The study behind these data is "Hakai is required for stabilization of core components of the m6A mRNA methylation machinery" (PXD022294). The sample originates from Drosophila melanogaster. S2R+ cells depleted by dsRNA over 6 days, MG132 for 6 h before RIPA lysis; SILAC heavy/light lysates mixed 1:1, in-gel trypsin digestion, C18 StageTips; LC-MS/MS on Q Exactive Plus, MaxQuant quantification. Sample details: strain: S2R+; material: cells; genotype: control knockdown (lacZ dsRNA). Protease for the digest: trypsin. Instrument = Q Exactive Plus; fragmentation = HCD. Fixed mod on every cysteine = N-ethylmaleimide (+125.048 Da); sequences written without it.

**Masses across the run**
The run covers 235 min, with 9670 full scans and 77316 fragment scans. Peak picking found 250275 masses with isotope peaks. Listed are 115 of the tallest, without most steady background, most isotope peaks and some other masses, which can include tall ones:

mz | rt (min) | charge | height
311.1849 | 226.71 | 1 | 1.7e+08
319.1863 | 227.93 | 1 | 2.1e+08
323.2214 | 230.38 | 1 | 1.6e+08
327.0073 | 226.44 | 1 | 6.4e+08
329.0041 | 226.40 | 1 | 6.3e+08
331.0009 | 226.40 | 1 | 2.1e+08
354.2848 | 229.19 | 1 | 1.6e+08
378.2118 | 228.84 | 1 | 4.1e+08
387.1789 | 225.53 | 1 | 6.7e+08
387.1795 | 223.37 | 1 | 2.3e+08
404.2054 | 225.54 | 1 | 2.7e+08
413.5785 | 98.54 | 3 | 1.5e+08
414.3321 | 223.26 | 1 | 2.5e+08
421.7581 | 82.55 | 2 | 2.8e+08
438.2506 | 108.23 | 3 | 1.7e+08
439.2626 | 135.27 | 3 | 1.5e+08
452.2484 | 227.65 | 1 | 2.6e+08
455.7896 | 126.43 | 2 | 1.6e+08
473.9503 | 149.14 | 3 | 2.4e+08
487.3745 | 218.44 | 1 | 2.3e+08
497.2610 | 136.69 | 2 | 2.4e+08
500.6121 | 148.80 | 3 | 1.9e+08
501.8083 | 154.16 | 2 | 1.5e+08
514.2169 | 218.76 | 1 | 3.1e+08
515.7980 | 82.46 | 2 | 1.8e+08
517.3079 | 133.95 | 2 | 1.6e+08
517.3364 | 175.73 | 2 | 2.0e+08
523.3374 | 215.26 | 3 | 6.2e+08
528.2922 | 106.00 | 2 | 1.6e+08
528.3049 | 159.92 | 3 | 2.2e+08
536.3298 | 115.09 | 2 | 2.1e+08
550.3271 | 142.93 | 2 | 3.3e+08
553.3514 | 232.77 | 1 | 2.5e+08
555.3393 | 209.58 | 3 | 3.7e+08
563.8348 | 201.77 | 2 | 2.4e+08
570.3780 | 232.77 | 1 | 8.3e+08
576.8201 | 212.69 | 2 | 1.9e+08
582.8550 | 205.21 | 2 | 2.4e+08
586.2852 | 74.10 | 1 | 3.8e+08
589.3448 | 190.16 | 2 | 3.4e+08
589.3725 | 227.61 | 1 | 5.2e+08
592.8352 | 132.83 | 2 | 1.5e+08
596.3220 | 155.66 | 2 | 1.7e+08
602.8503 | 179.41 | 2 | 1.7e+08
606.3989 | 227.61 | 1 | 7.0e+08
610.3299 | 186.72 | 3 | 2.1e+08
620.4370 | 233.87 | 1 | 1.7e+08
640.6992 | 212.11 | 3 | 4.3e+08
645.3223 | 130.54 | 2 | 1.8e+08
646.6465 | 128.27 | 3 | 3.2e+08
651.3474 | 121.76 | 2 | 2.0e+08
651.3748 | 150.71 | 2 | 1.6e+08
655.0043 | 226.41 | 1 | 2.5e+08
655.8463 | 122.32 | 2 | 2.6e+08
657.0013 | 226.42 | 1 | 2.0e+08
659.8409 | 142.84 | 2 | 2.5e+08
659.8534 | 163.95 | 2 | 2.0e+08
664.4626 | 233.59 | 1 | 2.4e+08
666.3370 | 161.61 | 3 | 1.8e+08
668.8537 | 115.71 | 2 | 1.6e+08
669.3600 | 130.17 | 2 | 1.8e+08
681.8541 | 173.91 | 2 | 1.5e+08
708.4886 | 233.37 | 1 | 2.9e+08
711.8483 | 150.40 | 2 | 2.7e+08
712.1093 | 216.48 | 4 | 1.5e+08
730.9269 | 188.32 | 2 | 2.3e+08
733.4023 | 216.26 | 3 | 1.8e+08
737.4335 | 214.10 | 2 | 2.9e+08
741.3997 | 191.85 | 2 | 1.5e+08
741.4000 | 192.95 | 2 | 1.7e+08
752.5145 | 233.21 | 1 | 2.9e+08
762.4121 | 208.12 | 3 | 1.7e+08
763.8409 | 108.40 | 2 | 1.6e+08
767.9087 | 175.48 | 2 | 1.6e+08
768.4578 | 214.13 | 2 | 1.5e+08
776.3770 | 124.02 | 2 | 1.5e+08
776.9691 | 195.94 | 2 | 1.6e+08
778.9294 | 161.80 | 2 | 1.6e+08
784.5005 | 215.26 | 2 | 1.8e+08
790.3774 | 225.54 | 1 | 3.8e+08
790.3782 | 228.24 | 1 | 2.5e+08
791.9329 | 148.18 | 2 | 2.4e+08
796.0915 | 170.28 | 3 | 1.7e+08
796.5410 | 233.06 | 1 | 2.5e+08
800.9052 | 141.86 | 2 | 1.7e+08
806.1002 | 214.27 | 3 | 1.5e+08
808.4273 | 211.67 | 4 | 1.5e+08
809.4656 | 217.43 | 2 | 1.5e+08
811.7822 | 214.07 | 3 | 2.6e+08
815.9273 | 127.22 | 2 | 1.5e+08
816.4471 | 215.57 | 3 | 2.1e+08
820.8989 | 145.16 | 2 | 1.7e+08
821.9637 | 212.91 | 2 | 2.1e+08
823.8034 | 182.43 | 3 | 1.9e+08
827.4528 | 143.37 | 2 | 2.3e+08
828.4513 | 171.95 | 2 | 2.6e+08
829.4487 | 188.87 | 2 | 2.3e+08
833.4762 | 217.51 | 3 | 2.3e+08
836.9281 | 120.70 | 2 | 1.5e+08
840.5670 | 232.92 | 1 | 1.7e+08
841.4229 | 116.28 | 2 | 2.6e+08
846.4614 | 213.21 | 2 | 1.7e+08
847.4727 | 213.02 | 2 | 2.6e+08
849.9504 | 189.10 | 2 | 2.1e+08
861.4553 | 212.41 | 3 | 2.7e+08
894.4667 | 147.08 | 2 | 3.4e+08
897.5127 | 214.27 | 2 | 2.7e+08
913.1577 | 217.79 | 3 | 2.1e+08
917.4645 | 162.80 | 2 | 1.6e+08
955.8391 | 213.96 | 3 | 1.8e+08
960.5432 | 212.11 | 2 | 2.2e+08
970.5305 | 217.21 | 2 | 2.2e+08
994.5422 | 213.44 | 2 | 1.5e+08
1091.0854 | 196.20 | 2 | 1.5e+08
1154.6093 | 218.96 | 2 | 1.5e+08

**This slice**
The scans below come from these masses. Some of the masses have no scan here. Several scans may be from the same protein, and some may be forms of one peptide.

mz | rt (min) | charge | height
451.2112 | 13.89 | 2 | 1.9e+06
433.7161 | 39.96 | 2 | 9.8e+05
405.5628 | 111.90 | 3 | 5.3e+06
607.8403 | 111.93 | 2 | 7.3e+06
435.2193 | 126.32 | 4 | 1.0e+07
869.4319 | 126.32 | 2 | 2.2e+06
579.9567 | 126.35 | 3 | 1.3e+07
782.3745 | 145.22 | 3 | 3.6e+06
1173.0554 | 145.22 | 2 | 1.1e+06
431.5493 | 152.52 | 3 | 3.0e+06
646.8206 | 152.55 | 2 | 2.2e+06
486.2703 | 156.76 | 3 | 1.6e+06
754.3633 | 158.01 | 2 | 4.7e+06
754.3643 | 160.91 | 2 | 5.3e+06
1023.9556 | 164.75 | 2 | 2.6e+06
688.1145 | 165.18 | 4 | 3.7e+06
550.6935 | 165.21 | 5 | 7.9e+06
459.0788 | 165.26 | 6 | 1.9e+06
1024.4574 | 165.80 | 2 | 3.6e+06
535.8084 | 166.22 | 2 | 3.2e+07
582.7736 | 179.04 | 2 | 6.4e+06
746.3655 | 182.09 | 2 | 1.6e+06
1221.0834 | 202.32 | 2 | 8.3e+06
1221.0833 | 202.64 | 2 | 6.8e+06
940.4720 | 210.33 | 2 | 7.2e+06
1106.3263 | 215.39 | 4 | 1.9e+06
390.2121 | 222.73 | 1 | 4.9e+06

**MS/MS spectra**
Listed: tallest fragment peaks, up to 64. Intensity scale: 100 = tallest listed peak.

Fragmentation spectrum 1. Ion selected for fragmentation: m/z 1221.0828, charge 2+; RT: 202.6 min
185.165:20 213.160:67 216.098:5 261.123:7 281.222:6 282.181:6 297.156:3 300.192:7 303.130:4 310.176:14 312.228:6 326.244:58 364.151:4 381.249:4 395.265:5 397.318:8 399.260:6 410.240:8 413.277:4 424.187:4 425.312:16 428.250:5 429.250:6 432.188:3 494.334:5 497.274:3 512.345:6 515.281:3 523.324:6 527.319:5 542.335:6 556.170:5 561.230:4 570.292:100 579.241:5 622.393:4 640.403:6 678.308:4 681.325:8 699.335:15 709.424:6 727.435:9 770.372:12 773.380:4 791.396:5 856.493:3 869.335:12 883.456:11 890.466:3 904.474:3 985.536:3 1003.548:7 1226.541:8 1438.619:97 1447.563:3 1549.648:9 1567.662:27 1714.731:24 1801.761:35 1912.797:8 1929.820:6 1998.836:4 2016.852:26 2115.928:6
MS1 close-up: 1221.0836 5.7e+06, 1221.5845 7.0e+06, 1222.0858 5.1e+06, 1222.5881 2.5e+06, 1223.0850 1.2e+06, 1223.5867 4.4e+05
Possible sequences:
1. IVIVSQSFEPDCDLAEPYYK (confidence 0.99)
From: Insulin-degrading enzyme (Ide, P22817)
Ion assignments: y4 = 570.292; y11 = 1438.619; b2 = 213.160; b3 = 326.244; y14 = 1801.761; y12 = 1567.662; y16 = 2016.852; y13 = 1714.731; a2 = 185.165; b4 = 425.312; y5 = 699.335; y2 = 310.176; y6 = 770.372; y7 = 883.456; b7 = 727.435; y12-H2O = 1549.648; y5-H2O = 681.325; a4 = 397.318; y15-NH3 = 1912.797; y9 = 1226.541; int IVS = 300.192; b9 = 1003.548; int PY = 261.123; y15 = 1929.820; int IVS-H2O = 282.181; y17 = 2115.928; b5 = 512.345; int VIV = 312.228; b6 = 640.403; int VIVS = 399.260; b7-H2O = 709.424; int IVSQ = 428.250; int SQ = 216.098; int PDCD = 556.170; b5-H2O = 494.334; int PYY = 424.187; b6-H2O = 622.393; int SQS = 303.130; int SFE = 364.151; y16-H2O = 1998.836; b8-H2O = 856.493; b9-H2O = 985.536

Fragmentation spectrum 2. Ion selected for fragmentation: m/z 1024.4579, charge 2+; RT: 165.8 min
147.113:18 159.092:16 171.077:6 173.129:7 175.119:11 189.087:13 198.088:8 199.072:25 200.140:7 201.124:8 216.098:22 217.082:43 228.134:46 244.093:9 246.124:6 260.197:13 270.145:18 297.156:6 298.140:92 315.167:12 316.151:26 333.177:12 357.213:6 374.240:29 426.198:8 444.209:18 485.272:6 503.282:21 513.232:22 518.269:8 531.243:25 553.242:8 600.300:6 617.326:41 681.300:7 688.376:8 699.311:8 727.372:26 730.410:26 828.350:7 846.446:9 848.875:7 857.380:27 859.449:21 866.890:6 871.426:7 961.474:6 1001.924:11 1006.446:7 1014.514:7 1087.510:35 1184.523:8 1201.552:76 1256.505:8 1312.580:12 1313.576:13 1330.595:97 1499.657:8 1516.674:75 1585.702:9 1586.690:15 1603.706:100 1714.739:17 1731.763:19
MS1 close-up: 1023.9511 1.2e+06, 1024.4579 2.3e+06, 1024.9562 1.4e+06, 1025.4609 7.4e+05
Possible sequences:
1. DTVQSWENCELNENLK via the M+1 peak (confidence 0.99)
From: Insulin-degrading enzyme (Ide, P22817)
Ion assignments: y12 = 1603.706; y10 = 1330.595; b3-H2O = 298.140; y9 = 1201.552; y11 = 1516.674; int VQ = 228.134; b2 = 217.082; y5 = 617.326; y8 = 1087.510; y3 = 374.240; y13-H2O++ = 857.380; y6 = 730.410; b3 = 316.151; b5 = 531.243; b2-H2O = 199.072; int QS = 216.098; b5-H2O = 513.232; y4 = 503.282; y7 = 859.449; y13 = 1731.763; b4 = 444.209; y1 = 147.113; y13-NH3 = 1714.739; imm W = 159.092; y12-NH3 = 1586.690; a2 = 189.087; y10-NH3 = 1313.576; y2 = 260.197; int VQS = 315.167; y10-H2O = 1312.580; y12-H2O = 1585.702; int EN = 244.093; int QS-H2O = 198.088; b6-H2O = 699.311; y9-NH3 = 1184.523; y11-NH3 = 1499.657; int TV = 201.124; b4-H2O = 426.198; b7-H2O = 828.350; int VQ-CO = 200.140; int TV-CO = 173.129; y5-NH3 = 600.300; y4-H2O = 485.272; y3-NH3 = 357.213; int VQS-H2O = 297.156

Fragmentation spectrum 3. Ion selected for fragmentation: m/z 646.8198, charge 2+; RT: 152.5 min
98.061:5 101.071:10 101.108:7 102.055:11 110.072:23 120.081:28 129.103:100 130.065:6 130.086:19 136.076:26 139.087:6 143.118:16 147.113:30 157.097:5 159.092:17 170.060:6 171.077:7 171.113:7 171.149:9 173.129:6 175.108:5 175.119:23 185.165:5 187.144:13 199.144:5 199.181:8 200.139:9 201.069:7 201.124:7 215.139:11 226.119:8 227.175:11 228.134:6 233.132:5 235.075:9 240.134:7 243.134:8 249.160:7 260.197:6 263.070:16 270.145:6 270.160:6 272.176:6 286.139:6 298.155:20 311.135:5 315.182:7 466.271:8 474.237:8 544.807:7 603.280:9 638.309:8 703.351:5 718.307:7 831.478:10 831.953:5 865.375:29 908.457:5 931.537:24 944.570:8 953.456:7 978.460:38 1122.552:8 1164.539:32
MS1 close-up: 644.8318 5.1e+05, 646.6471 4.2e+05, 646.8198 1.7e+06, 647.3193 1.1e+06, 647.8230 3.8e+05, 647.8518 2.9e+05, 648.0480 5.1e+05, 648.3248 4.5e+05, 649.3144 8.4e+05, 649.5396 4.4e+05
Possible sequences:
1. KWIFDECVK (confidence 0.99)
From: Insulin-degrading enzyme (Ide, P22817)
Ion assignments: y1-H2O = 129.103; y7 = 978.460; y8 = 1164.539; y1 = 147.113; y6 = 865.375; imm F = 120.081; b2-NH3 = 298.155; y1-NH3 = 130.086; imm W = 159.092; imm E = 102.055; y4 = 603.280; precursor-NH3++ = 638.309; y3 = 474.237; a1 = 101.108; y5 = 718.307; b2 = 315.182

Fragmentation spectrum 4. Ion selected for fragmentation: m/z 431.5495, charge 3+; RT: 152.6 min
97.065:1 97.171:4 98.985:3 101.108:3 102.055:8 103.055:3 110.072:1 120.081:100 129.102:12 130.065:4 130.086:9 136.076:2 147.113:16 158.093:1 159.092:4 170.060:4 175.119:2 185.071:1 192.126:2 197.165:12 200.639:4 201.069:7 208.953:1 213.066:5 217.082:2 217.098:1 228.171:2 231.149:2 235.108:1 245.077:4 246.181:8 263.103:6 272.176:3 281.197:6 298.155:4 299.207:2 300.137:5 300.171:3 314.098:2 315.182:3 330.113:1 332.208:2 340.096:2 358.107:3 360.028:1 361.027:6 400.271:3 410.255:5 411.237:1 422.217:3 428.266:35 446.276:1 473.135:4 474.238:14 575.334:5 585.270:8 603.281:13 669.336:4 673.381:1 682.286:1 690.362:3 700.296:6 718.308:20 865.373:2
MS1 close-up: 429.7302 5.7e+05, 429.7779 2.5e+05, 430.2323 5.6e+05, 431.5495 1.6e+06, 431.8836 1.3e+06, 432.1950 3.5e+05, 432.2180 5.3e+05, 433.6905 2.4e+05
Same neutral mass as scan 3, in a different charge state and at about the same time. The peaks in common include scan 3's b2, y1, y3, y4, y5 and y6.
Possible sequences:
1. KWIFDECVK (confidence 0.99)
From: Insulin-degrading enzyme (Ide, P22817)
Ion assignments: imm F = 120.081; b3 = 428.266; y5 = 718.308; y1 = 147.113; y3 = 474.238; y4 = 603.281; y1-H2O = 129.102; y1-NH3 = 130.086; y2 = 246.181; imm E = 102.055; y4-H2O = 585.270; y5-H2O = 700.296; int FD = 263.103; b3-H2O = 410.255; b4 = 575.334; int DEC = 473.135; int DE = 245.077; imm W = 159.092; b2-NH3 = 298.155; b2 = 315.182; int WI = 300.171; int EC = 358.107; b5 = 690.362; a1 = 101.108; int WI-CO = 272.176; a3 = 400.271; int EC-H2O = 340.096; y2-H2O = 228.171; int DE-CO = 217.082; y6 = 865.373; b3-NH3 = 411.237; b2++ = 158.093; int FD-CO = 235.108; int EC-CO = 330.113

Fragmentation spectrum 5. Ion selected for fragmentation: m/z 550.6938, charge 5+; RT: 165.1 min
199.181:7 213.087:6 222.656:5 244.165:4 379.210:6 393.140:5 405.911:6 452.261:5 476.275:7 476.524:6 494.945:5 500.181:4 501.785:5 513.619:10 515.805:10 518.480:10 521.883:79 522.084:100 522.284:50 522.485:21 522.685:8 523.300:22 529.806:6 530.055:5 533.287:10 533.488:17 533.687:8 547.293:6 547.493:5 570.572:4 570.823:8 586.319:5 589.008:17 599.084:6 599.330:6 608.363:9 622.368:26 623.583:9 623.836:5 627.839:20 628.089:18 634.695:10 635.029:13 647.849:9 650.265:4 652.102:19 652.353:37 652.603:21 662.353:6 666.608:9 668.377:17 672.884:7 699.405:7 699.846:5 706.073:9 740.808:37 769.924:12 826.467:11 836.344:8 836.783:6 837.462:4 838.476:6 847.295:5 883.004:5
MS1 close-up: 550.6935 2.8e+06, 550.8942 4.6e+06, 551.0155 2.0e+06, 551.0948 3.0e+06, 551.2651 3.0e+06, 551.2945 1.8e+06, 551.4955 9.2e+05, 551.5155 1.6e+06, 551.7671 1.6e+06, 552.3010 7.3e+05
Possible sequences:
1. SGPDNYLTHLIGHEGKGSILSELRR (confidence 0.90)
From: Insulin-degrading enzyme (Ide, P22817)
Ion assignments: y23^5 iso1 = 522.084; y23^5 = 521.883; y23^5 iso2 = 522.284; y23^5 iso3 = 522.485; y16+++ = 589.008; y24^5 iso1 = 533.488; y18+++ = 668.377; y17+++ iso1 = 635.029; y14++ = 769.924; y15++ = 826.467; y9++ = 515.805; y14+++ = 513.619; y17+++ = 634.695; y24^5 = 533.287; y11++ = 608.363; y19+++ = 706.073; y24^5 iso2 = 533.687; y12++ = 672.884; y22+++ = 836.783; y11+++ = 405.911; precursor-NH3^5 = 547.293; precursor-NH3^5 iso1 = 547.493; y16++ = 883.004; y3++ = 222.656

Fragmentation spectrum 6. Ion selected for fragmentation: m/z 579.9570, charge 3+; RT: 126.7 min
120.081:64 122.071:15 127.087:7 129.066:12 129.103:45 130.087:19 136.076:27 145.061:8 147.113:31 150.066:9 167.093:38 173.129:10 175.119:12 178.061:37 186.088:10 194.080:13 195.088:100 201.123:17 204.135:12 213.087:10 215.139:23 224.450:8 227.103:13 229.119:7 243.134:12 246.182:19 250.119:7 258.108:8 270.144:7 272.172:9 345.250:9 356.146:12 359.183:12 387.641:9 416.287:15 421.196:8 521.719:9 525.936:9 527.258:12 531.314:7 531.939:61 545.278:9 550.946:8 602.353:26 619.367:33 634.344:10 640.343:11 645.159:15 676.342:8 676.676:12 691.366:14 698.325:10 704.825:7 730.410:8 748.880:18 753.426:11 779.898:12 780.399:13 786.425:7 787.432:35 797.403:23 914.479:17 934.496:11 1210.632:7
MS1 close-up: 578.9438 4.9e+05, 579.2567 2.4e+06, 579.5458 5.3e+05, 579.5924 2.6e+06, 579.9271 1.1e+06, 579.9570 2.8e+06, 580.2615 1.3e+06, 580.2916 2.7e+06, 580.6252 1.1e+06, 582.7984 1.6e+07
Possible sequences:
1. SGPDNYLTHLIGHEGK (confidence 0.99)
From: Insulin-degrading enzyme (Ide, P22817)
Ion assignments: y14+++ = 531.939; y1-H2O = 129.103; y3++ = 167.093; y1 = 147.113; imm Y = 136.076; y14++ = 797.403; y1-NH3 = 130.087; y13++ = 748.880; y12++ = 691.366; y2 = 204.135; y5 = 527.258; y7 = 753.426; y6 = 640.343; y11++ = 634.344; y15+++ = 550.946; b2 = 145.061

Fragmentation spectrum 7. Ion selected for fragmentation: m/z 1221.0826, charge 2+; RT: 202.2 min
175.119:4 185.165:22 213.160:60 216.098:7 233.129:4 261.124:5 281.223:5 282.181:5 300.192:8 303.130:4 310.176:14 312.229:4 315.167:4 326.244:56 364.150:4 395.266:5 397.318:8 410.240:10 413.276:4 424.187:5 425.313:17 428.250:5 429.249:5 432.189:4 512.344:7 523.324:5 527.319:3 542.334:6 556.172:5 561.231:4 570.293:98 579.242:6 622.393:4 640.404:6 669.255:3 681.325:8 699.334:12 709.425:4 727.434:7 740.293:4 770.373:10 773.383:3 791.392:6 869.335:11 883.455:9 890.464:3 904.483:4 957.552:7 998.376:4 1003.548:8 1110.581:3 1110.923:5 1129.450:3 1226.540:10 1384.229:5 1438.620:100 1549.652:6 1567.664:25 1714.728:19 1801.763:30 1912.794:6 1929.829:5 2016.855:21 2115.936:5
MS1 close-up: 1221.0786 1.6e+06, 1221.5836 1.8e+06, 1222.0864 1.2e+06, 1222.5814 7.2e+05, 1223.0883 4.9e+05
The same precursor as scan 1 and at about the same time. The peaks in common include scan 1's y9, y11, y12, y13, y14, y15, y16 and y17.
Possible sequences:
1. IVIVSQSFEPDCDLAEPYYK (confidence 0.99)
From: Insulin-degrading enzyme (Ide, P22817)
Ion assignments: y11 = 1438.620; y4 = 570.293; b2 = 213.160; b3 = 326.244; y14 = 1801.763; y12 = 1567.664; a2 = 185.165; y16 = 2016.855; y13 = 1714.728; b4 = 425.313; y2 = 310.176; y5 = 699.334; y6 = 770.373; y9 = 1226.540; y7 = 883.455; y5-H2O = 681.325; a4 = 397.318; int IVS = 300.192; b9 = 1003.548; b7 = 727.434; b5 = 512.344; int SQ = 216.098; y12-H2O = 1549.652; y15-NH3 = 1912.794; b6 = 640.404; int PY = 261.124; int IVSQ = 428.250; y17 = 2115.936; y15 = 1929.829; int PDCD = 556.172; int IVS-H2O = 282.181; int PYY = 424.187; int PY-CO = 233.129; int PDCDLA = 740.293; b7-H2O = 709.425; b6-H2O = 622.393; int VIV = 312.229; int VSQ = 315.167; int SFE = 364.150; int SQS = 303.130; int PDCDL = 669.255

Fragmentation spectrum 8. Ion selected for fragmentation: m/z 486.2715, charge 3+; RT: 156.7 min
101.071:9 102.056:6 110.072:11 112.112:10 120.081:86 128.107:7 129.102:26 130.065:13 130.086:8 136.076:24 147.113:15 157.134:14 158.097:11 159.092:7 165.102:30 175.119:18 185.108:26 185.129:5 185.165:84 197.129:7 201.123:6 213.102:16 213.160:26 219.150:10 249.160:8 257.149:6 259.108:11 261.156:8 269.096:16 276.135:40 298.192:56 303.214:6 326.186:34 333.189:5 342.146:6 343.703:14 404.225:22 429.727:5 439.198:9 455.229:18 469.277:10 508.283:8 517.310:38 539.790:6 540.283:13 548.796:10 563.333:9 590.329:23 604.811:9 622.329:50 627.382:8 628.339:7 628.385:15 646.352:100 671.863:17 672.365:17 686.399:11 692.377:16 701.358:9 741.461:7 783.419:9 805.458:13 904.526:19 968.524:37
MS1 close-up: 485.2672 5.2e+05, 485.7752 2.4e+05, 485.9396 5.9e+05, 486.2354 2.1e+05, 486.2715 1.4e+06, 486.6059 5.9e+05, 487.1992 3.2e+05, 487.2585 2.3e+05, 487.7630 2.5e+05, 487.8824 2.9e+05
Possible sequences:
1. IVFQYLEM[+15.9949]LRK via the M+1 peak (confidence 0.99)
From: Insulin-degrading enzyme (Ide, P22817)
Ion assignments: b10-H2O++ = 646.352; imm F = 120.081; a2 = 185.165; y9++ = 622.329; int FQ = 276.135; y7 = 968.524; y1-H2O = 129.102; b2 = 213.160; imm Y = 136.076; y9-CH4SO++ = 590.329; y7-CH4SO = 904.526; y10++ iso1 = 672.365; y10++ = 671.863; y5 = 692.377; y1 = 147.113; y8-NH3++ = 540.283; y6 = 805.458; y8++ = 548.796; int FQY = 439.198; y4 = 563.333; imm Q = 101.071; y1-NH3 = 130.086; y6-CH4SO = 741.461; y8-H2O++ = 539.790; imm E = 102.056; y2 = 303.214

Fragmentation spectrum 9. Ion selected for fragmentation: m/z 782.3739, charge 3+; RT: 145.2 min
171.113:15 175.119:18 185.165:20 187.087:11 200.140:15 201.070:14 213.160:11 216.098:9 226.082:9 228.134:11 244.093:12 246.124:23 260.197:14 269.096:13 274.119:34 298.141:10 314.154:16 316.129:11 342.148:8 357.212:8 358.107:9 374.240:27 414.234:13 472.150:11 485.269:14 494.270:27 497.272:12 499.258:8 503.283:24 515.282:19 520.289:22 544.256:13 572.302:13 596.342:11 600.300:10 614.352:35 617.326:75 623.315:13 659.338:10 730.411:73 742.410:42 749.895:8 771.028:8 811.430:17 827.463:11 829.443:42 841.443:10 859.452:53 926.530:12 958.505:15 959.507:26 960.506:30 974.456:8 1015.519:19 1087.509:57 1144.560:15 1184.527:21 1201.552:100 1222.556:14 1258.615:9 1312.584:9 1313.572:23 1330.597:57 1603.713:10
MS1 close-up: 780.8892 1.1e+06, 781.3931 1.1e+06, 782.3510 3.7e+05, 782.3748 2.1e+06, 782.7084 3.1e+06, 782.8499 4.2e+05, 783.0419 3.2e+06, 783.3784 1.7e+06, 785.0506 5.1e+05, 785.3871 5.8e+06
Possible sequences:
1. VAKDTVQSWENCELNENLK (confidence 0.99)
From: Insulin-degrading enzyme (Ide, P22817)
Ion assignments: y9 = 1201.552; y5 = 617.326; y6 = 730.411; y8 = 1087.509; y10 = 1330.597; y7 = 859.452; b8 = 829.443; b7 = 742.410; b6 = 614.352; int SW = 274.119; y3 = 374.240; y4 = 503.283; y10-NH3 = 1313.572; int SW-CO = 246.124; y9-NH3 = 1184.527; b5 = 515.282; b9 = 1015.519; b8-H2O = 811.430; int AK = 200.140; b10 = 1144.560; b2 = 171.113; y2 = 260.197; y4-H2O = 485.269; y8++ = 544.256; b4 = 414.234; int EN = 244.093; b5-H2O = 497.272; b6-H2O = 596.342; int WE = 316.129; int ENC = 472.150; int VQ = 228.134; y12 = 1603.713; y5-NH3 = 600.300; y7-H2O = 841.443; b11 = 1258.615; int CE = 358.107; y10-H2O = 1312.584; int QS = 216.098; int EN-H2O = 226.082; b9-H2O++ = 499.258; y3-NH3 = 357.212

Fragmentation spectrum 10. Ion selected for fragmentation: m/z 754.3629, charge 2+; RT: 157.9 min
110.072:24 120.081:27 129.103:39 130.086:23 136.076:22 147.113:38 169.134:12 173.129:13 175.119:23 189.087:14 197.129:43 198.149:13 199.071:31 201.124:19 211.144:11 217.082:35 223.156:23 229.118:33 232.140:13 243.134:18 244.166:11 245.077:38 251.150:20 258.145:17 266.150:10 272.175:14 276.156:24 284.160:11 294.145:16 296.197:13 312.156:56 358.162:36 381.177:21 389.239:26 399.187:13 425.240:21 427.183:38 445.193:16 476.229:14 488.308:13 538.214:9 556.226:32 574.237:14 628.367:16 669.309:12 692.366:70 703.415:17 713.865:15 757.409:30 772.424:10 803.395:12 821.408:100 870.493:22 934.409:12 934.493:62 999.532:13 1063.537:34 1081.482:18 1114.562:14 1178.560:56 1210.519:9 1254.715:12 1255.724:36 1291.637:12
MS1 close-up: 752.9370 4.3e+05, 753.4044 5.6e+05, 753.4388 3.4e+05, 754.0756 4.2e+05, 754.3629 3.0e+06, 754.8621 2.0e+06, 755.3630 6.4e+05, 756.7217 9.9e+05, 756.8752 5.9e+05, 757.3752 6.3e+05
Possible sequences:
1. ESLDELEGM[+15.9949]VLEK (confidence 0.99)
From: Insulin-degrading enzyme (Ide, P22817)
Ion assignments: y7 = 821.408; y6 = 692.366; y8 = 934.493; y10 = 1178.560; b3-H2O = 312.156; y1-H2O = 129.103; b4-H2O = 427.183; y1 = 147.113; int DE = 245.077; int LDE = 358.162; b2 = 217.082; y9 = 1063.537; int LD = 229.118; b5-H2O = 556.226; b2-H2O = 199.071; y7-CH4SO = 757.409; y3 = 389.239; y2 = 276.156; y1-NH3 = 130.086; y8-CH4SO = 870.493; int SL = 201.124; int EL = 243.134; y2-H2O = 258.145; y6-CH4SO = 628.367; b4 = 445.193; b5 = 574.237; a2 = 189.087; y10-CH4SO = 1114.562; y4 = 488.308; y9-CH4SO = 999.532; int SL-CO = 173.129; y11 = 1291.637; b6-H2O = 669.309; y7-H2O = 803.395

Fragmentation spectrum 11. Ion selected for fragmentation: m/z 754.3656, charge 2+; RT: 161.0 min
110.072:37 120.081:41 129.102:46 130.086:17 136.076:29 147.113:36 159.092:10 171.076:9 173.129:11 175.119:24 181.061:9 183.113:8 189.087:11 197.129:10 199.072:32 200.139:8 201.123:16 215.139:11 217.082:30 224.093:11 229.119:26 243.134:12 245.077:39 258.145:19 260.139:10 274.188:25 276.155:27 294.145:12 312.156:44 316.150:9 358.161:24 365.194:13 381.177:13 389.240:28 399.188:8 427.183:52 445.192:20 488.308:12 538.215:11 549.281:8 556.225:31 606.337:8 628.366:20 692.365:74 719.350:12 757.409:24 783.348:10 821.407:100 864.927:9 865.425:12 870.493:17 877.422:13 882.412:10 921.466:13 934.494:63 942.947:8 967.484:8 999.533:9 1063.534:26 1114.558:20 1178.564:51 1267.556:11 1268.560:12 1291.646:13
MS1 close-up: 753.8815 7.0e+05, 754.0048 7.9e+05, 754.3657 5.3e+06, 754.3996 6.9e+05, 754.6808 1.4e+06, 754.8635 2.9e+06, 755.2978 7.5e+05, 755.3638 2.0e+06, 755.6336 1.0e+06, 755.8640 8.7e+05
The same precursor as scan 10, but 3 min later. Shared peaks include scan 10's y3, y4, y6, y7, y8, y9, y10 and y11.
Possible sequences:
1. ESLDELEGM[+15.9949]VLEK (confidence 0.99)
From: Insulin-degrading enzyme (Ide, P22817)
Ion assignments: y7 = 821.407; y6 = 692.365; y8 = 934.494; b4-H2O = 427.183; y10 = 1178.564; y1-H2O = 129.102; b3-H2O = 312.156; int DE = 245.077; y1 = 147.113; b2-H2O = 199.072; b5-H2O = 556.225; b2 = 217.082; y3 = 389.240; y2 = 276.155; int LD = 229.119; y9 = 1063.534; y7-CH4SO = 757.409; int LDE = 358.161; y6-CH4SO = 628.366; b4 = 445.192; y10-CH4SO = 1114.558; y2-H2O = 258.145; y1-NH3 = 130.086; y8-CH4SO = 870.493; int SL = 201.123; y11 = 1291.646; y4 = 488.308; int EL = 243.134; int EL-CO = 215.139; int SL-CO = 173.129; a2 = 189.087; y9-CH4SO = 999.533; int SLD = 316.150; int SL-H2O = 183.113

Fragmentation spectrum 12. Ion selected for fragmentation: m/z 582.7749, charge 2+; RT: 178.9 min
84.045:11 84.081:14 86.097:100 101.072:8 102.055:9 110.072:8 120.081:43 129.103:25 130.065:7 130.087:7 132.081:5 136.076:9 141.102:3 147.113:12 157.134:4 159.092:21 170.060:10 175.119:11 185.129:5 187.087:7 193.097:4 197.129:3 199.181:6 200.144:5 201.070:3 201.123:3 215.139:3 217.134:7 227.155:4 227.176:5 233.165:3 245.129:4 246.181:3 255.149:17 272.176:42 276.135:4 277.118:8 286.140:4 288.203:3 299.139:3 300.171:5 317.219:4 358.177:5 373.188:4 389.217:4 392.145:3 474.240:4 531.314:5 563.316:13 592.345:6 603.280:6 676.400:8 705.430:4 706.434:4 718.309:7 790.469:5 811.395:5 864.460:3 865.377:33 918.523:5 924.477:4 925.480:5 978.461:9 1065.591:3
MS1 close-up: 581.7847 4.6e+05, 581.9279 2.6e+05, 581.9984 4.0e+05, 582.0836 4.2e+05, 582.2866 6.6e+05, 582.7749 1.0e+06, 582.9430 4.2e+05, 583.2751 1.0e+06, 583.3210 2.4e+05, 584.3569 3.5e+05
Against scan 3, the neutral mass is about 128.09 Da lighter. Shared peaks include that scan's y1, y3, y4, y5, y6 and y7.
Possible sequences:
1. WIFDECVK (confidence 0.99)
From: Insulin-degrading enzyme (Ide, P22817)
Ion assignments: imm L/I = 86.097; imm F = 120.081; a2 = 272.176; y6 = 865.377; y1-H2O = 129.103; imm W = 159.092; imm K-NH3 = 84.081; y1 = 147.113; imm E-H2O = 84.045; y7 = 978.461; imm E = 102.055; y1-NH3 = 130.087; y5 = 718.309; y4 = 603.280; b2 = 300.171; y3 = 474.240; y2 = 246.181; int FDE = 392.145

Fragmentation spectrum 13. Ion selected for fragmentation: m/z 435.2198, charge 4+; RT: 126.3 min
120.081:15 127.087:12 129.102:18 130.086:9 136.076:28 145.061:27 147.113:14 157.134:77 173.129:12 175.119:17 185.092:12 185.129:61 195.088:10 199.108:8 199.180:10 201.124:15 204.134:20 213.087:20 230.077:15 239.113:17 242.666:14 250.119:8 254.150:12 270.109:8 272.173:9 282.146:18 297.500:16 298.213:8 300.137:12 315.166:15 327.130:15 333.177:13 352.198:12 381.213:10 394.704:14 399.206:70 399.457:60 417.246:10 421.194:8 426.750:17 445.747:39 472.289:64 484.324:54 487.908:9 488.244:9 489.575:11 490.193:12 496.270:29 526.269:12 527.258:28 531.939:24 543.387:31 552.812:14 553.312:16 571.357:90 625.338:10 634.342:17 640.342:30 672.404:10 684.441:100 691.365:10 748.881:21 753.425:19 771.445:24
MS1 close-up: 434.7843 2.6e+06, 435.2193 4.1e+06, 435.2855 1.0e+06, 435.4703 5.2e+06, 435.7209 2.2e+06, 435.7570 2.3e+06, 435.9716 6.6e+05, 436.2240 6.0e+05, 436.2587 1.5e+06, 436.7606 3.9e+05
The same neutral mass as scan 6, in a different charge state and at about the same time. Shared peaks include scan 6's y2, y5, y6, y7, y11++, y12++, y13++ and y14+++.
Possible sequences:
1. SGPDNYLTHLIGHEGK (confidence 0.99)
From: Insulin-degrading enzyme (Ide, P22817)
Ion assignments: y14++++ = 399.206; y14++++ iso1 = 399.457; y8++ = 445.747; y6 = 640.342; y9++ = 496.270; y5 = 527.258; imm Y = 136.076; b2 = 145.061; y14+++ = 531.939; y13++ = 748.881; y2 = 204.134; y7 = 753.425; y1-H2O = 129.102; y11++ = 634.342; y10++ iso1 = 553.312; y8+++ = 297.500; int PDN = 327.130; y3-H2O = 315.166; y10++ = 552.812; y1 = 147.113; y3 = 333.177; int PDNY = 490.193; int LTH = 352.198; y11-H2O++ = 625.338; y12++ = 691.365; y1-NH3 = 130.086; int GPD = 270.109
Probably mixed in: ALLSPLVR, 2+, precursor 434.78. Ions: y1 = 175.119; b2 = 185.129; b3 = 298.213; y4 = 484.324; y5 = 571.357; y6 = 684.441

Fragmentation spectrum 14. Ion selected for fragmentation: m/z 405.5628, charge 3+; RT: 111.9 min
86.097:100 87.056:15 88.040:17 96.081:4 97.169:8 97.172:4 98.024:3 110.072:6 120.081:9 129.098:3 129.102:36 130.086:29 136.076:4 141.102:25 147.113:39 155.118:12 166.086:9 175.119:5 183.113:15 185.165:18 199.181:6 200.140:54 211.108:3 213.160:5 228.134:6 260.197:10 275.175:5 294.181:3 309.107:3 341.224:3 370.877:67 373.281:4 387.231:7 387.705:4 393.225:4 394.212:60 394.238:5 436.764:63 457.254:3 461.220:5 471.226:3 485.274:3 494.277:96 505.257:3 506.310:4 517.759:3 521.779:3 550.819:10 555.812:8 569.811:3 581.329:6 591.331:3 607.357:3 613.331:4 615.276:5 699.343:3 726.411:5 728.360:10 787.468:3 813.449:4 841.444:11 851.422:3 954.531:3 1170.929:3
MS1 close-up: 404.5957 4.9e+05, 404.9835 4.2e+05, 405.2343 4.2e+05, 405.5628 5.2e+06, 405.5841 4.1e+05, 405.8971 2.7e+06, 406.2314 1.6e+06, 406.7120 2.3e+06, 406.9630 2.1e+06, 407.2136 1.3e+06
Possible sequences:
1. NIDVRDELLK (confidence 0.99)
From: Insulin-degrading enzyme (Ide, P22817)
Ion assignments: imm L/I = 86.097; y8++ = 494.277; y7++ = 436.764; a2 = 200.140; y1 = 147.113; y1-H2O = 129.102; y1-NH3 = 130.086; imm D = 88.040; a1 = 87.056; y9++ = 550.819; y2 = 260.197; y6++ = 387.231; b2 = 228.134; y3 = 373.281; y8-H2O++ = 485.274; b2-NH3 = 211.108

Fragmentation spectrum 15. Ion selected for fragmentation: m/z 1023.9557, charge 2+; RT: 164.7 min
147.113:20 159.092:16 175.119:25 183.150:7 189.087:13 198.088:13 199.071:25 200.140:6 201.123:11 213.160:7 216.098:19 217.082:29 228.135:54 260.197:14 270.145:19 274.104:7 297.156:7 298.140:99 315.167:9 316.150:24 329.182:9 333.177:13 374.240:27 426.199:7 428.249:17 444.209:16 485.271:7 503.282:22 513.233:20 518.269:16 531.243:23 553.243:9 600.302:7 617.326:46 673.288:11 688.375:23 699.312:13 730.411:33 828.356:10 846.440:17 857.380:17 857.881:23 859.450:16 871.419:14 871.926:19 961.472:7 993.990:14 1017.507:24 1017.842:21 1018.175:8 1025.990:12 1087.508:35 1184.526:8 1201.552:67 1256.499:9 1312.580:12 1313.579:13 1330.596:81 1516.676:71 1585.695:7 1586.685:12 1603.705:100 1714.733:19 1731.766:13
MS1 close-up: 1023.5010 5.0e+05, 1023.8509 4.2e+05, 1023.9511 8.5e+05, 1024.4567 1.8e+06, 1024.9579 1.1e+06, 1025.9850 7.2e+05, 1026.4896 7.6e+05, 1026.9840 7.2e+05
Compared with scan 9, the neutral mass is about 298.20 Da lighter. The peaks in common include scan 9's y4, y5, y6, y7, y8, y9, y10 and y12. Moved by the same mass: that scan's b5 to 217.082 (b2 here), b6 to 316.150 (b3 here), b7 to 444.209 (b4 here), b8 to 531.243 (b5 here).
Possible sequences:
1. DTVQSWENCELNENLK (confidence 0.99)
From: Insulin-degrading enzyme (Ide, P22817)
Ion assignments: y12 = 1603.705; b3-H2O = 298.140; y10 = 1330.596; y11 = 1516.676; y9 = 1201.552; int VQ = 228.135; y5 = 617.326; y8 = 1087.508; y6 = 730.411; b2 = 217.082; y3 = 374.240; b2-H2O = 199.071; b3 = 316.150; y13-NH3++ = 857.881; b5 = 531.243; y4 = 503.282; b5-H2O = 513.233; y1 = 147.113; y13-NH3 = 1714.733; int QS = 216.098; y13-H2O++ = 857.380; b4 = 444.209; imm W = 159.092; y7 = 859.450; y2 = 260.197; y10-NH3 = 1313.579; b6-H2O = 699.312; a2 = 189.087; int QS-H2O = 198.088; y13 = 1731.766; y10-H2O = 1312.580; y12-NH3 = 1586.685; int TV = 201.123; b7-H2O = 828.356; int TVQ = 329.182; int VQS = 315.167; y9-NH3 = 1184.526; y4-H2O = 485.271; y5-NH3 = 600.302; int VQS-H2O = 297.156; y12-H2O = 1585.695; b4-H2O = 426.199; int VQ-CO = 200.140

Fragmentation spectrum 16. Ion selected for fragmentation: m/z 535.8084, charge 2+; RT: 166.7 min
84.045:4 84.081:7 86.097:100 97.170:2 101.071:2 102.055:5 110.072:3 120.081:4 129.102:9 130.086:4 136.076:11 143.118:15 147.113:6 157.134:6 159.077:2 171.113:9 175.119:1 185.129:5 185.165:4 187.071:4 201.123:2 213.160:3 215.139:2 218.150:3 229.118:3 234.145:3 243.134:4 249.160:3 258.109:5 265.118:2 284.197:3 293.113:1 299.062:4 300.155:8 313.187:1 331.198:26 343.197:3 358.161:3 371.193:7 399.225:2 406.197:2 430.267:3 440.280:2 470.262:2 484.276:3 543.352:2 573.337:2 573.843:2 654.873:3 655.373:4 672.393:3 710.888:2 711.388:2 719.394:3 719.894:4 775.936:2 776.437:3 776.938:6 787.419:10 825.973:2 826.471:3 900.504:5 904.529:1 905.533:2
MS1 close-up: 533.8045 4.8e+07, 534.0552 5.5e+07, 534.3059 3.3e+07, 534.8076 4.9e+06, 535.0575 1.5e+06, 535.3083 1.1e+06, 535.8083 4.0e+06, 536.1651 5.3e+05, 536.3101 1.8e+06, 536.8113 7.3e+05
Possible sequences:
1. GLLDELVPSK (confidence 0.99)
From: Insulin-degrading enzyme (Ide, P22817)
Ion assignments: imm L/I = 86.097; y3 = 331.198; a2 = 143.118; y7 = 787.419; b2 = 171.113; y1-H2O = 129.102; imm K-NH3 = 84.081; y1 = 147.113; imm E = 102.055; y8 = 900.504; int LV-CO = 185.165; imm E-H2O = 84.045; y6-NH3 = 655.373; int EL = 243.134; y1-NH3 = 130.086; y6 = 672.393; int LV = 213.160; int LDE = 358.161; y4 = 430.267; b3 = 284.197; y2 = 234.145; int LD = 229.118; int EL-CO = 215.139; y5 = 543.352; int LD-CO = 201.123; b4 = 399.225; y3-H2O = 313.187

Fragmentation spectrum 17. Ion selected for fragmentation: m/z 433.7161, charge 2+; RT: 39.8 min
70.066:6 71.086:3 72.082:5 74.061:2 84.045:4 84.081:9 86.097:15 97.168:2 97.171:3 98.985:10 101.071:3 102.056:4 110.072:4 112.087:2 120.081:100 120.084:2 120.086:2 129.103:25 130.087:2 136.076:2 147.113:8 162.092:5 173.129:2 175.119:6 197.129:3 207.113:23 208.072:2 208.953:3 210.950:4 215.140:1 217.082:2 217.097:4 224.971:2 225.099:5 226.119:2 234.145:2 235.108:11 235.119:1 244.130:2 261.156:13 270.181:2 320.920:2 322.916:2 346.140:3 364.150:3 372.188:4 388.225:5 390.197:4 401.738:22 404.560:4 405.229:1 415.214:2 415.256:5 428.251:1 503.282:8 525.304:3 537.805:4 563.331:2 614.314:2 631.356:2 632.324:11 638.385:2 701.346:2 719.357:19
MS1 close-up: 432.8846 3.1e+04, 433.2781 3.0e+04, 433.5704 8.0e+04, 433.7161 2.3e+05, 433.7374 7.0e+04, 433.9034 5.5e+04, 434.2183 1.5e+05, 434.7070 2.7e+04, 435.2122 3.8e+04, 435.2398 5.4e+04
Possible sequences:
1. FSEIENK (confidence 0.99)
From: Insulin-degrading enzyme (Ide, P22817)
Ion assignments: imm F = 120.081; y1-H2O = 129.103; a2 = 207.113; y6 = 719.357; imm L/I = 86.097; y2 = 261.156; y5 = 632.324; b2 = 235.108; imm K-NH3 = 84.081; y1 = 147.113; y4 = 503.282; b2-H2O = 217.097; y3-H2O = 372.188; imm E = 102.056; y3 = 390.197; imm E-H2O = 84.045; b3 = 364.150; b3-H2O = 346.140; y5-H2O = 614.314; y1-NH3 = 130.087; int SE = 217.082; y2-NH3 = 244.130; y6-H2O = 701.346

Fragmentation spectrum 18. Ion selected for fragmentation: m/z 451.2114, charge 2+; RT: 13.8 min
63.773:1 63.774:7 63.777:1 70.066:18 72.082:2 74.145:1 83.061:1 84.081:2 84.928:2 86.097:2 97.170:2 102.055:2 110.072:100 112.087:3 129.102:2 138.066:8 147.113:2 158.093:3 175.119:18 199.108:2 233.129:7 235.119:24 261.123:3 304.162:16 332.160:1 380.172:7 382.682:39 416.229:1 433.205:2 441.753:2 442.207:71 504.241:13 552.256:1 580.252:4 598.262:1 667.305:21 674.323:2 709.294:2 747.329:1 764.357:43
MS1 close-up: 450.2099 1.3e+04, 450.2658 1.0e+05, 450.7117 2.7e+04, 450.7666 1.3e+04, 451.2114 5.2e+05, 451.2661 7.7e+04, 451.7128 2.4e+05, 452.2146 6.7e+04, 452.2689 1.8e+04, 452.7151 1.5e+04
Possible sequences:
1. HPYAEER (confidence 0.99)
From: Insulin-degrading enzyme (Ide, P22817)
Ion assignments: imm H = 110.072; precursor-H2O++ = 442.207; y6 = 764.357; y6++ = 382.682; b2 = 235.119; y5 = 667.305; y1 = 175.119; imm P = 70.066; y2 = 304.162; y4 = 504.241; int PY-CO = 233.129; b3-H2O = 380.172; b5-H2O = 580.252; int PY = 261.123; y1-NH3 = 158.093; imm R-NH3 = 112.087; b6-H2O = 709.294; y3 = 433.205; imm E = 102.055; y6-NH3 = 747.329; b5 = 598.262; int PYA = 332.160

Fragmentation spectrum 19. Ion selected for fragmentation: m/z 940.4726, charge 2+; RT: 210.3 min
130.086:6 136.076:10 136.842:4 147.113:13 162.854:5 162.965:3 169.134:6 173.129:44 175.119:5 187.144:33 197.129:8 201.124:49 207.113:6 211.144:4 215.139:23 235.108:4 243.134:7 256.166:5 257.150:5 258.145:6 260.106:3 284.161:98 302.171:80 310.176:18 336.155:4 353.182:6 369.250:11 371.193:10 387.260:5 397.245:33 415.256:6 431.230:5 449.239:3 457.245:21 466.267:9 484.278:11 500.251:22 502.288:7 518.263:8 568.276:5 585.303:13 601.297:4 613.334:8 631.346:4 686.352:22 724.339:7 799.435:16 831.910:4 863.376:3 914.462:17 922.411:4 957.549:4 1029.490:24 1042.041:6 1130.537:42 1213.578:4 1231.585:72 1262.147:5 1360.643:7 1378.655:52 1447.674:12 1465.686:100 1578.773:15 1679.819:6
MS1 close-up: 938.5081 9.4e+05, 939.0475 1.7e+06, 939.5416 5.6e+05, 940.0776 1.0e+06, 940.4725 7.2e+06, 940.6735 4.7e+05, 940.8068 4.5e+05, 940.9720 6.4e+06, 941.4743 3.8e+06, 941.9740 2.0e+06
Possible sequences:
1. SLTISFTTDDLTQFYK (confidence 0.99)
From: Insulin-degrading enzyme (Ide, P22817)
Ion assignments: y12 = 1465.686; b3-H2O = 284.161; b3 = 302.171; y10 = 1231.585; y11 = 1378.655; b2 = 201.124; a2 = 173.129; y9 = 1130.537; b4-H2O = 397.245; int LT-CO = 187.144; y8 = 1029.490; int LT = 215.139; y5 = 686.352; y3 = 457.245; y2 = 310.176; y7 = 914.462; y6 = 799.435; y13 = 1578.773; y1 = 147.113; y4 = 585.303; y12-H2O = 1447.674; b5-H2O = 484.278; imm Y = 136.076; int LT-H2O = 197.129; y12-H2O++ = 724.339; b5 = 502.288; y11-H2O = 1360.643; y14 = 1679.819; int SF-CO = 207.113; b4 = 415.256; y1-NH3 = 130.086; y4-NH3 = 568.276; a4 = 387.260; int SFT = 336.155; b6-H2O = 631.346; int SF = 235.108; y10-H2O = 1213.578; int TISF = 449.239

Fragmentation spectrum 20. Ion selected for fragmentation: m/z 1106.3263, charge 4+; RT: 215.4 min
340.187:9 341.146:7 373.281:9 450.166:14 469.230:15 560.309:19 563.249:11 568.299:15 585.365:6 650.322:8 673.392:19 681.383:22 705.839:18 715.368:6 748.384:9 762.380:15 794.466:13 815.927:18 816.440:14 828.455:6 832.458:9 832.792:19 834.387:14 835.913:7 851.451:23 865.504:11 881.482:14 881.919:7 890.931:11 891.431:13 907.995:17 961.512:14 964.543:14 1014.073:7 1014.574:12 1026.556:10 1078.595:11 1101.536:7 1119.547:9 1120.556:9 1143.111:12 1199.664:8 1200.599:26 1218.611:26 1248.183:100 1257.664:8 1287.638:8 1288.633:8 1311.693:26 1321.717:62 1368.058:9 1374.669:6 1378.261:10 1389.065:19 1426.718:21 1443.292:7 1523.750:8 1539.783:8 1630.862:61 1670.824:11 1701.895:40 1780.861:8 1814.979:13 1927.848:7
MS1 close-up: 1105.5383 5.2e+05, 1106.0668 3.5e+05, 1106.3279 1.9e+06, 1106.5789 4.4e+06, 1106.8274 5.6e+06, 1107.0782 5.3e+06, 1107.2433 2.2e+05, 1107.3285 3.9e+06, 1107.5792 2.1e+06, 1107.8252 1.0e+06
Possible sequences:
1. EQPENLVTHAVSSM[+15.9949]QIFPLEEVLIAPYLSNEWRPDLIK (confidence 0.90)
From: Insulin-degrading enzyme (Ide, P22817)
Ion assignments: y21++ = 1248.183; y22++ = 1321.717; y13 = 1630.862; y14 = 1701.895; b11-H2O = 1200.599; b11 = 1218.611; y14++ = 851.451; int PLEEVL = 681.383; y21+++ iso1 = 832.792; y36+++ = 1389.065; y13++ = 815.927; y15++ = 907.995; int PLEE = 469.230; int PLEEV = 568.299; y16++ = 964.543; y22+++ = 881.482; int SSM[+15.9949]Q = 450.166; b15++ = 834.387; b16++ iso1 = 891.431; y15 = 1814.979; y19++ = 1143.111; y17++ iso1 = 1014.574; y18++ = 1078.595; b16++ = 890.931; y23++ = 1378.261; y21+++ = 832.458; int PLE = 340.187; b10 iso1 = 1120.556; y3 = 373.281; b10 = 1119.547; b12-NH3 = 1288.633; y10 = 1257.664; b12-H2O = 1287.638; y20++ = 1199.664; b16 = 1780.861; b16-H2O++ = 881.919; y17++ = 1014.073; int PEN = 341.146; b10-H2O = 1101.536; b13-H2O = 1374.669; y5 = 585.365

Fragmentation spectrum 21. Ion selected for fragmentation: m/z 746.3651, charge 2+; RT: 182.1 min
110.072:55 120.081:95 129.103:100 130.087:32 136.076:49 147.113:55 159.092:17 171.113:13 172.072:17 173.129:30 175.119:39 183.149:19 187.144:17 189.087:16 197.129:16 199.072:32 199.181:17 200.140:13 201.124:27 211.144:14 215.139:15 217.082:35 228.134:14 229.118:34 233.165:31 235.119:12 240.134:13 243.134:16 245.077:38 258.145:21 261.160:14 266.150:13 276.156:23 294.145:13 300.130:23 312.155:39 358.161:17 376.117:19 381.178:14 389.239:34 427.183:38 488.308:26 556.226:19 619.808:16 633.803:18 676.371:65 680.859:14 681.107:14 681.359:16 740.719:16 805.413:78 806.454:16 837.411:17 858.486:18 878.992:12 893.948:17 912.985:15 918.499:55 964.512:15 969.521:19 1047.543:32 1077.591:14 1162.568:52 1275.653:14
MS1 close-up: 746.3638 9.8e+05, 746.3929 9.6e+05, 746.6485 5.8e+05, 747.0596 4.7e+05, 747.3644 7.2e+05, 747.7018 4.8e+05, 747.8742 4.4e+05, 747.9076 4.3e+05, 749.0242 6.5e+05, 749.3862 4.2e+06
Relative to scan 10, the neutral mass is about 16.00 Da lighter. The peaks in common include scan 10's b2, y1, y2, y3 and y4. Moved by the same mass: that scan's y6 to 676.371, y7 to 805.413, y8 to 918.499, y9 to 1047.543, y10 to 1162.568.
Possible sequences:
1. ESLDELEGMVLEK (confidence 0.99)
From: Insulin-degrading enzyme (Ide, P22817)
Ion assignments: y1-H2O = 129.103; y7 = 805.413; y6 = 676.371; y1 = 147.113; y8 = 918.499; y10 = 1162.568; b3-H2O = 312.155; b4-H2O = 427.183; b2 = 217.082; y3 = 389.239; b2-H2O = 199.072; y1-NH3 = 130.087; y9 = 1047.543; y4 = 488.308; y2 = 276.156; y2-H2O = 258.145; b5-H2O = 556.226; int LDE = 358.161; a2 = 189.087; y11 = 1275.653

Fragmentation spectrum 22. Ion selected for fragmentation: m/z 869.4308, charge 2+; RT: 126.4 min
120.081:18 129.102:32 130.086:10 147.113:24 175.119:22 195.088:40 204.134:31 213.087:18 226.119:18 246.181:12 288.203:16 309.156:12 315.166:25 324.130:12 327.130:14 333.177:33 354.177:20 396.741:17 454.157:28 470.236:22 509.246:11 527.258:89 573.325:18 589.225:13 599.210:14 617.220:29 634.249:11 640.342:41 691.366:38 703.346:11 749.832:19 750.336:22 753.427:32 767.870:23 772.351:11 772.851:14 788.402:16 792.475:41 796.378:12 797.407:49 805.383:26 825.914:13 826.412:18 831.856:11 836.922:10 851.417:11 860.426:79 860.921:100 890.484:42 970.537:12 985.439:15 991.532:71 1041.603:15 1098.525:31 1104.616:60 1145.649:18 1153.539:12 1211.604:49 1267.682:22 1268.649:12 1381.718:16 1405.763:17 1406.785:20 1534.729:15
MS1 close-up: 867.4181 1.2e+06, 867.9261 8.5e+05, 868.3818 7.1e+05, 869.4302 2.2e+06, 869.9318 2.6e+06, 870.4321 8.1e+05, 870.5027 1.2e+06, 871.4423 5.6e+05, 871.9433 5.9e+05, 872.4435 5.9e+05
Same neutral mass as scan 6, in a different charge state and at about the same time. Shared peaks include scan 6's y1, y2, y5, y6, y7, y12++ and y14++.
Possible sequences:
1. SGPDNYLTHLIGHEGK (confidence 0.99)
From: Insulin-degrading enzyme (Ide, P22817)
Ion assignments: precursor-NH3++ = 860.921; y5 = 527.258; precursor-H2O++ = 860.426; y9 = 991.532; y10 = 1104.616; y14++ = 797.407; b11 = 1211.604; y8 = 890.484; y6 = 640.342; int GH = 195.088; y12++ = 691.366; y3 = 333.177; y7 = 753.427; y1-H2O = 129.102; b10 = 1098.525; y2 = 204.134; b6-NH3 = 617.220; b5-NH3 = 454.157; y3-H2O = 315.166; y1 = 147.113; b14++ = 767.870; y4 = 470.236; y11 = 1267.682; y15++ iso1 = 826.412; int PD = 213.087; y12 = 1381.718; y14-H2O++ = 788.402; b14 = 1534.729; b9 = 985.439; int PDN = 327.130; y15++ = 825.914; int GHE = 324.130; b15++ = 796.378; y5-H2O = 509.246; b6 = 634.249; b13++ = 703.346; y1-NH3 = 130.086

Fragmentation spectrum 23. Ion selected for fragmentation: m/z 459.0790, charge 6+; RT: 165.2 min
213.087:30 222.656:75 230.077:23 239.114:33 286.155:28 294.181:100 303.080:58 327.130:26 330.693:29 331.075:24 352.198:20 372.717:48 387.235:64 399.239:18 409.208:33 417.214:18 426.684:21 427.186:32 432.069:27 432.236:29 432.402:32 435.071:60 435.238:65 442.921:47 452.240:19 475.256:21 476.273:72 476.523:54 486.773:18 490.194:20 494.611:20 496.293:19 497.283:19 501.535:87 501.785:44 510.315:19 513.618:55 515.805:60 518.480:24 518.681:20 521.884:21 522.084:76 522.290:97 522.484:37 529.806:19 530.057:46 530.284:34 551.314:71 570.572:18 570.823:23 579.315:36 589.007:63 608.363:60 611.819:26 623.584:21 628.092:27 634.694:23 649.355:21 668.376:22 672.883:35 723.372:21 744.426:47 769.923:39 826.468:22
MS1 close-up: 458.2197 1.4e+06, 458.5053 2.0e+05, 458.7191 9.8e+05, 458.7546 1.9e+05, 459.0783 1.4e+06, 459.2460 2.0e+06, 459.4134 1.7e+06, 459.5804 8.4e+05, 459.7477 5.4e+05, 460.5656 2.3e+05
Same neutral mass as scan 5, in a different charge state and at about the same time. Recurring here: that scan's y11++, y12++, y14++, y14+++, y15++, y16+++, y17+++ and y18+++.
Possible sequences:
1. SGPDNYLTHLIGHEGKGSILSELRR (confidence 0.99)
From: Insulin-degrading enzyme (Ide, P22817)
Ion assignments: y3++ = 222.656; y15+++ = 551.314; y23^6 iso1 = 435.238; y6++ = 387.235; y16+++ = 589.007; y23^6 = 435.071; y11++ = 608.363; y9++ = 515.805; y14+++ = 513.618; y14++ = 769.923; y12++ = 672.883; y5++ = 330.693; int PDN = 327.130; y17+++ = 634.694; y15++ = 826.468; y18+++ = 668.376; int PDNY = 490.194; y13+++ = 494.611; int LTH = 352.198
Probably mixed in: VWLPLYSDIPHHVVR, 4+, precursor 458.51. Ions: b2 = 286.155; b3 = 399.239; b4 = 496.293; y4 = 510.315; y6 = 744.426

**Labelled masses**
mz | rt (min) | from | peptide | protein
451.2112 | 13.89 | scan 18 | HPYAEER | Ide
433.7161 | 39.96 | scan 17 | FSEIENK | Ide
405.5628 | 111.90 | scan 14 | NIDVRDELLK | Ide
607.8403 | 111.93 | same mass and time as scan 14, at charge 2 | NIDVRDELLK | Ide
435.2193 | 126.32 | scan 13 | SGPDNYLTHLIGHEGK | Ide
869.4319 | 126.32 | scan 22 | SGPDNYLTHLIGHEGK | Ide
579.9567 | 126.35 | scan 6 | SGPDNYLTHLIGHEGK | Ide
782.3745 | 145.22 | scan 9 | VAKDTVQSWENCELNENLK | Ide
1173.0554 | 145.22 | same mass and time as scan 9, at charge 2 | VAKDTVQSWENCELNENLK | Ide
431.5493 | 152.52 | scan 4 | KWIFDECVK | Ide
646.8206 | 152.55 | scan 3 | KWIFDECVK | Ide
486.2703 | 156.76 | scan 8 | IVFQYLEM[+15.9949]LRK via the M+1 peak | Ide
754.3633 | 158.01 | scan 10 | ESLDELEGM[+15.9949]VLEK | Ide
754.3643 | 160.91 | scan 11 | ESLDELEGM[+15.9949]VLEK | Ide
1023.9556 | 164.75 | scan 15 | DTVQSWENCELNENLK | Ide
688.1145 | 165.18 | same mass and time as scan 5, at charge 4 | SGPDNYLTHLIGHEGKGSILSELRR | Ide
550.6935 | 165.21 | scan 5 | SGPDNYLTHLIGHEGKGSILSELRR | Ide
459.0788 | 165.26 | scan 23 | SGPDNYLTHLIGHEGKGSILSELRR | Ide
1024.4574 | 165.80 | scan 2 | DTVQSWENCELNENLK via the M+1 peak | Ide
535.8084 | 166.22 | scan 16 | GLLDELVPSK | Ide
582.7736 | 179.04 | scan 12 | WIFDECVK | Ide
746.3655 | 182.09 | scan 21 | ESLDELEGMVLEK | Ide
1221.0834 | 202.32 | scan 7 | IVIVSQSFEPDCDLAEPYYK | Ide
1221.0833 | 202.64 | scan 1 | IVIVSQSFEPDCDLAEPYYK | Ide
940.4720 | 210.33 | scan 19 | SLTISFTTDDLTQFYK | Ide
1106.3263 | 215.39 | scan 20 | EQPENLVTHAVSSM[+15.9949]QIFPLEEVLIAPYLSNEWRPDLIK | Ide
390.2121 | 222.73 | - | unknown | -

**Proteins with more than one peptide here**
- Scans 1, 2, 3, 4, 5, 6, 7, 8, 9, 10, 11, 12, 13, 14, 15, 16, 17, 18, 19, 20, 21, 22 and 23: 15 peptides of Insulin-degrading enzyme (Ide, P22817). These scans cover residues 207-216, 235-254, 264-270, 285-325, 366-376, 381-389, 401-448, 451-470 and 478-496 of its 990 residues.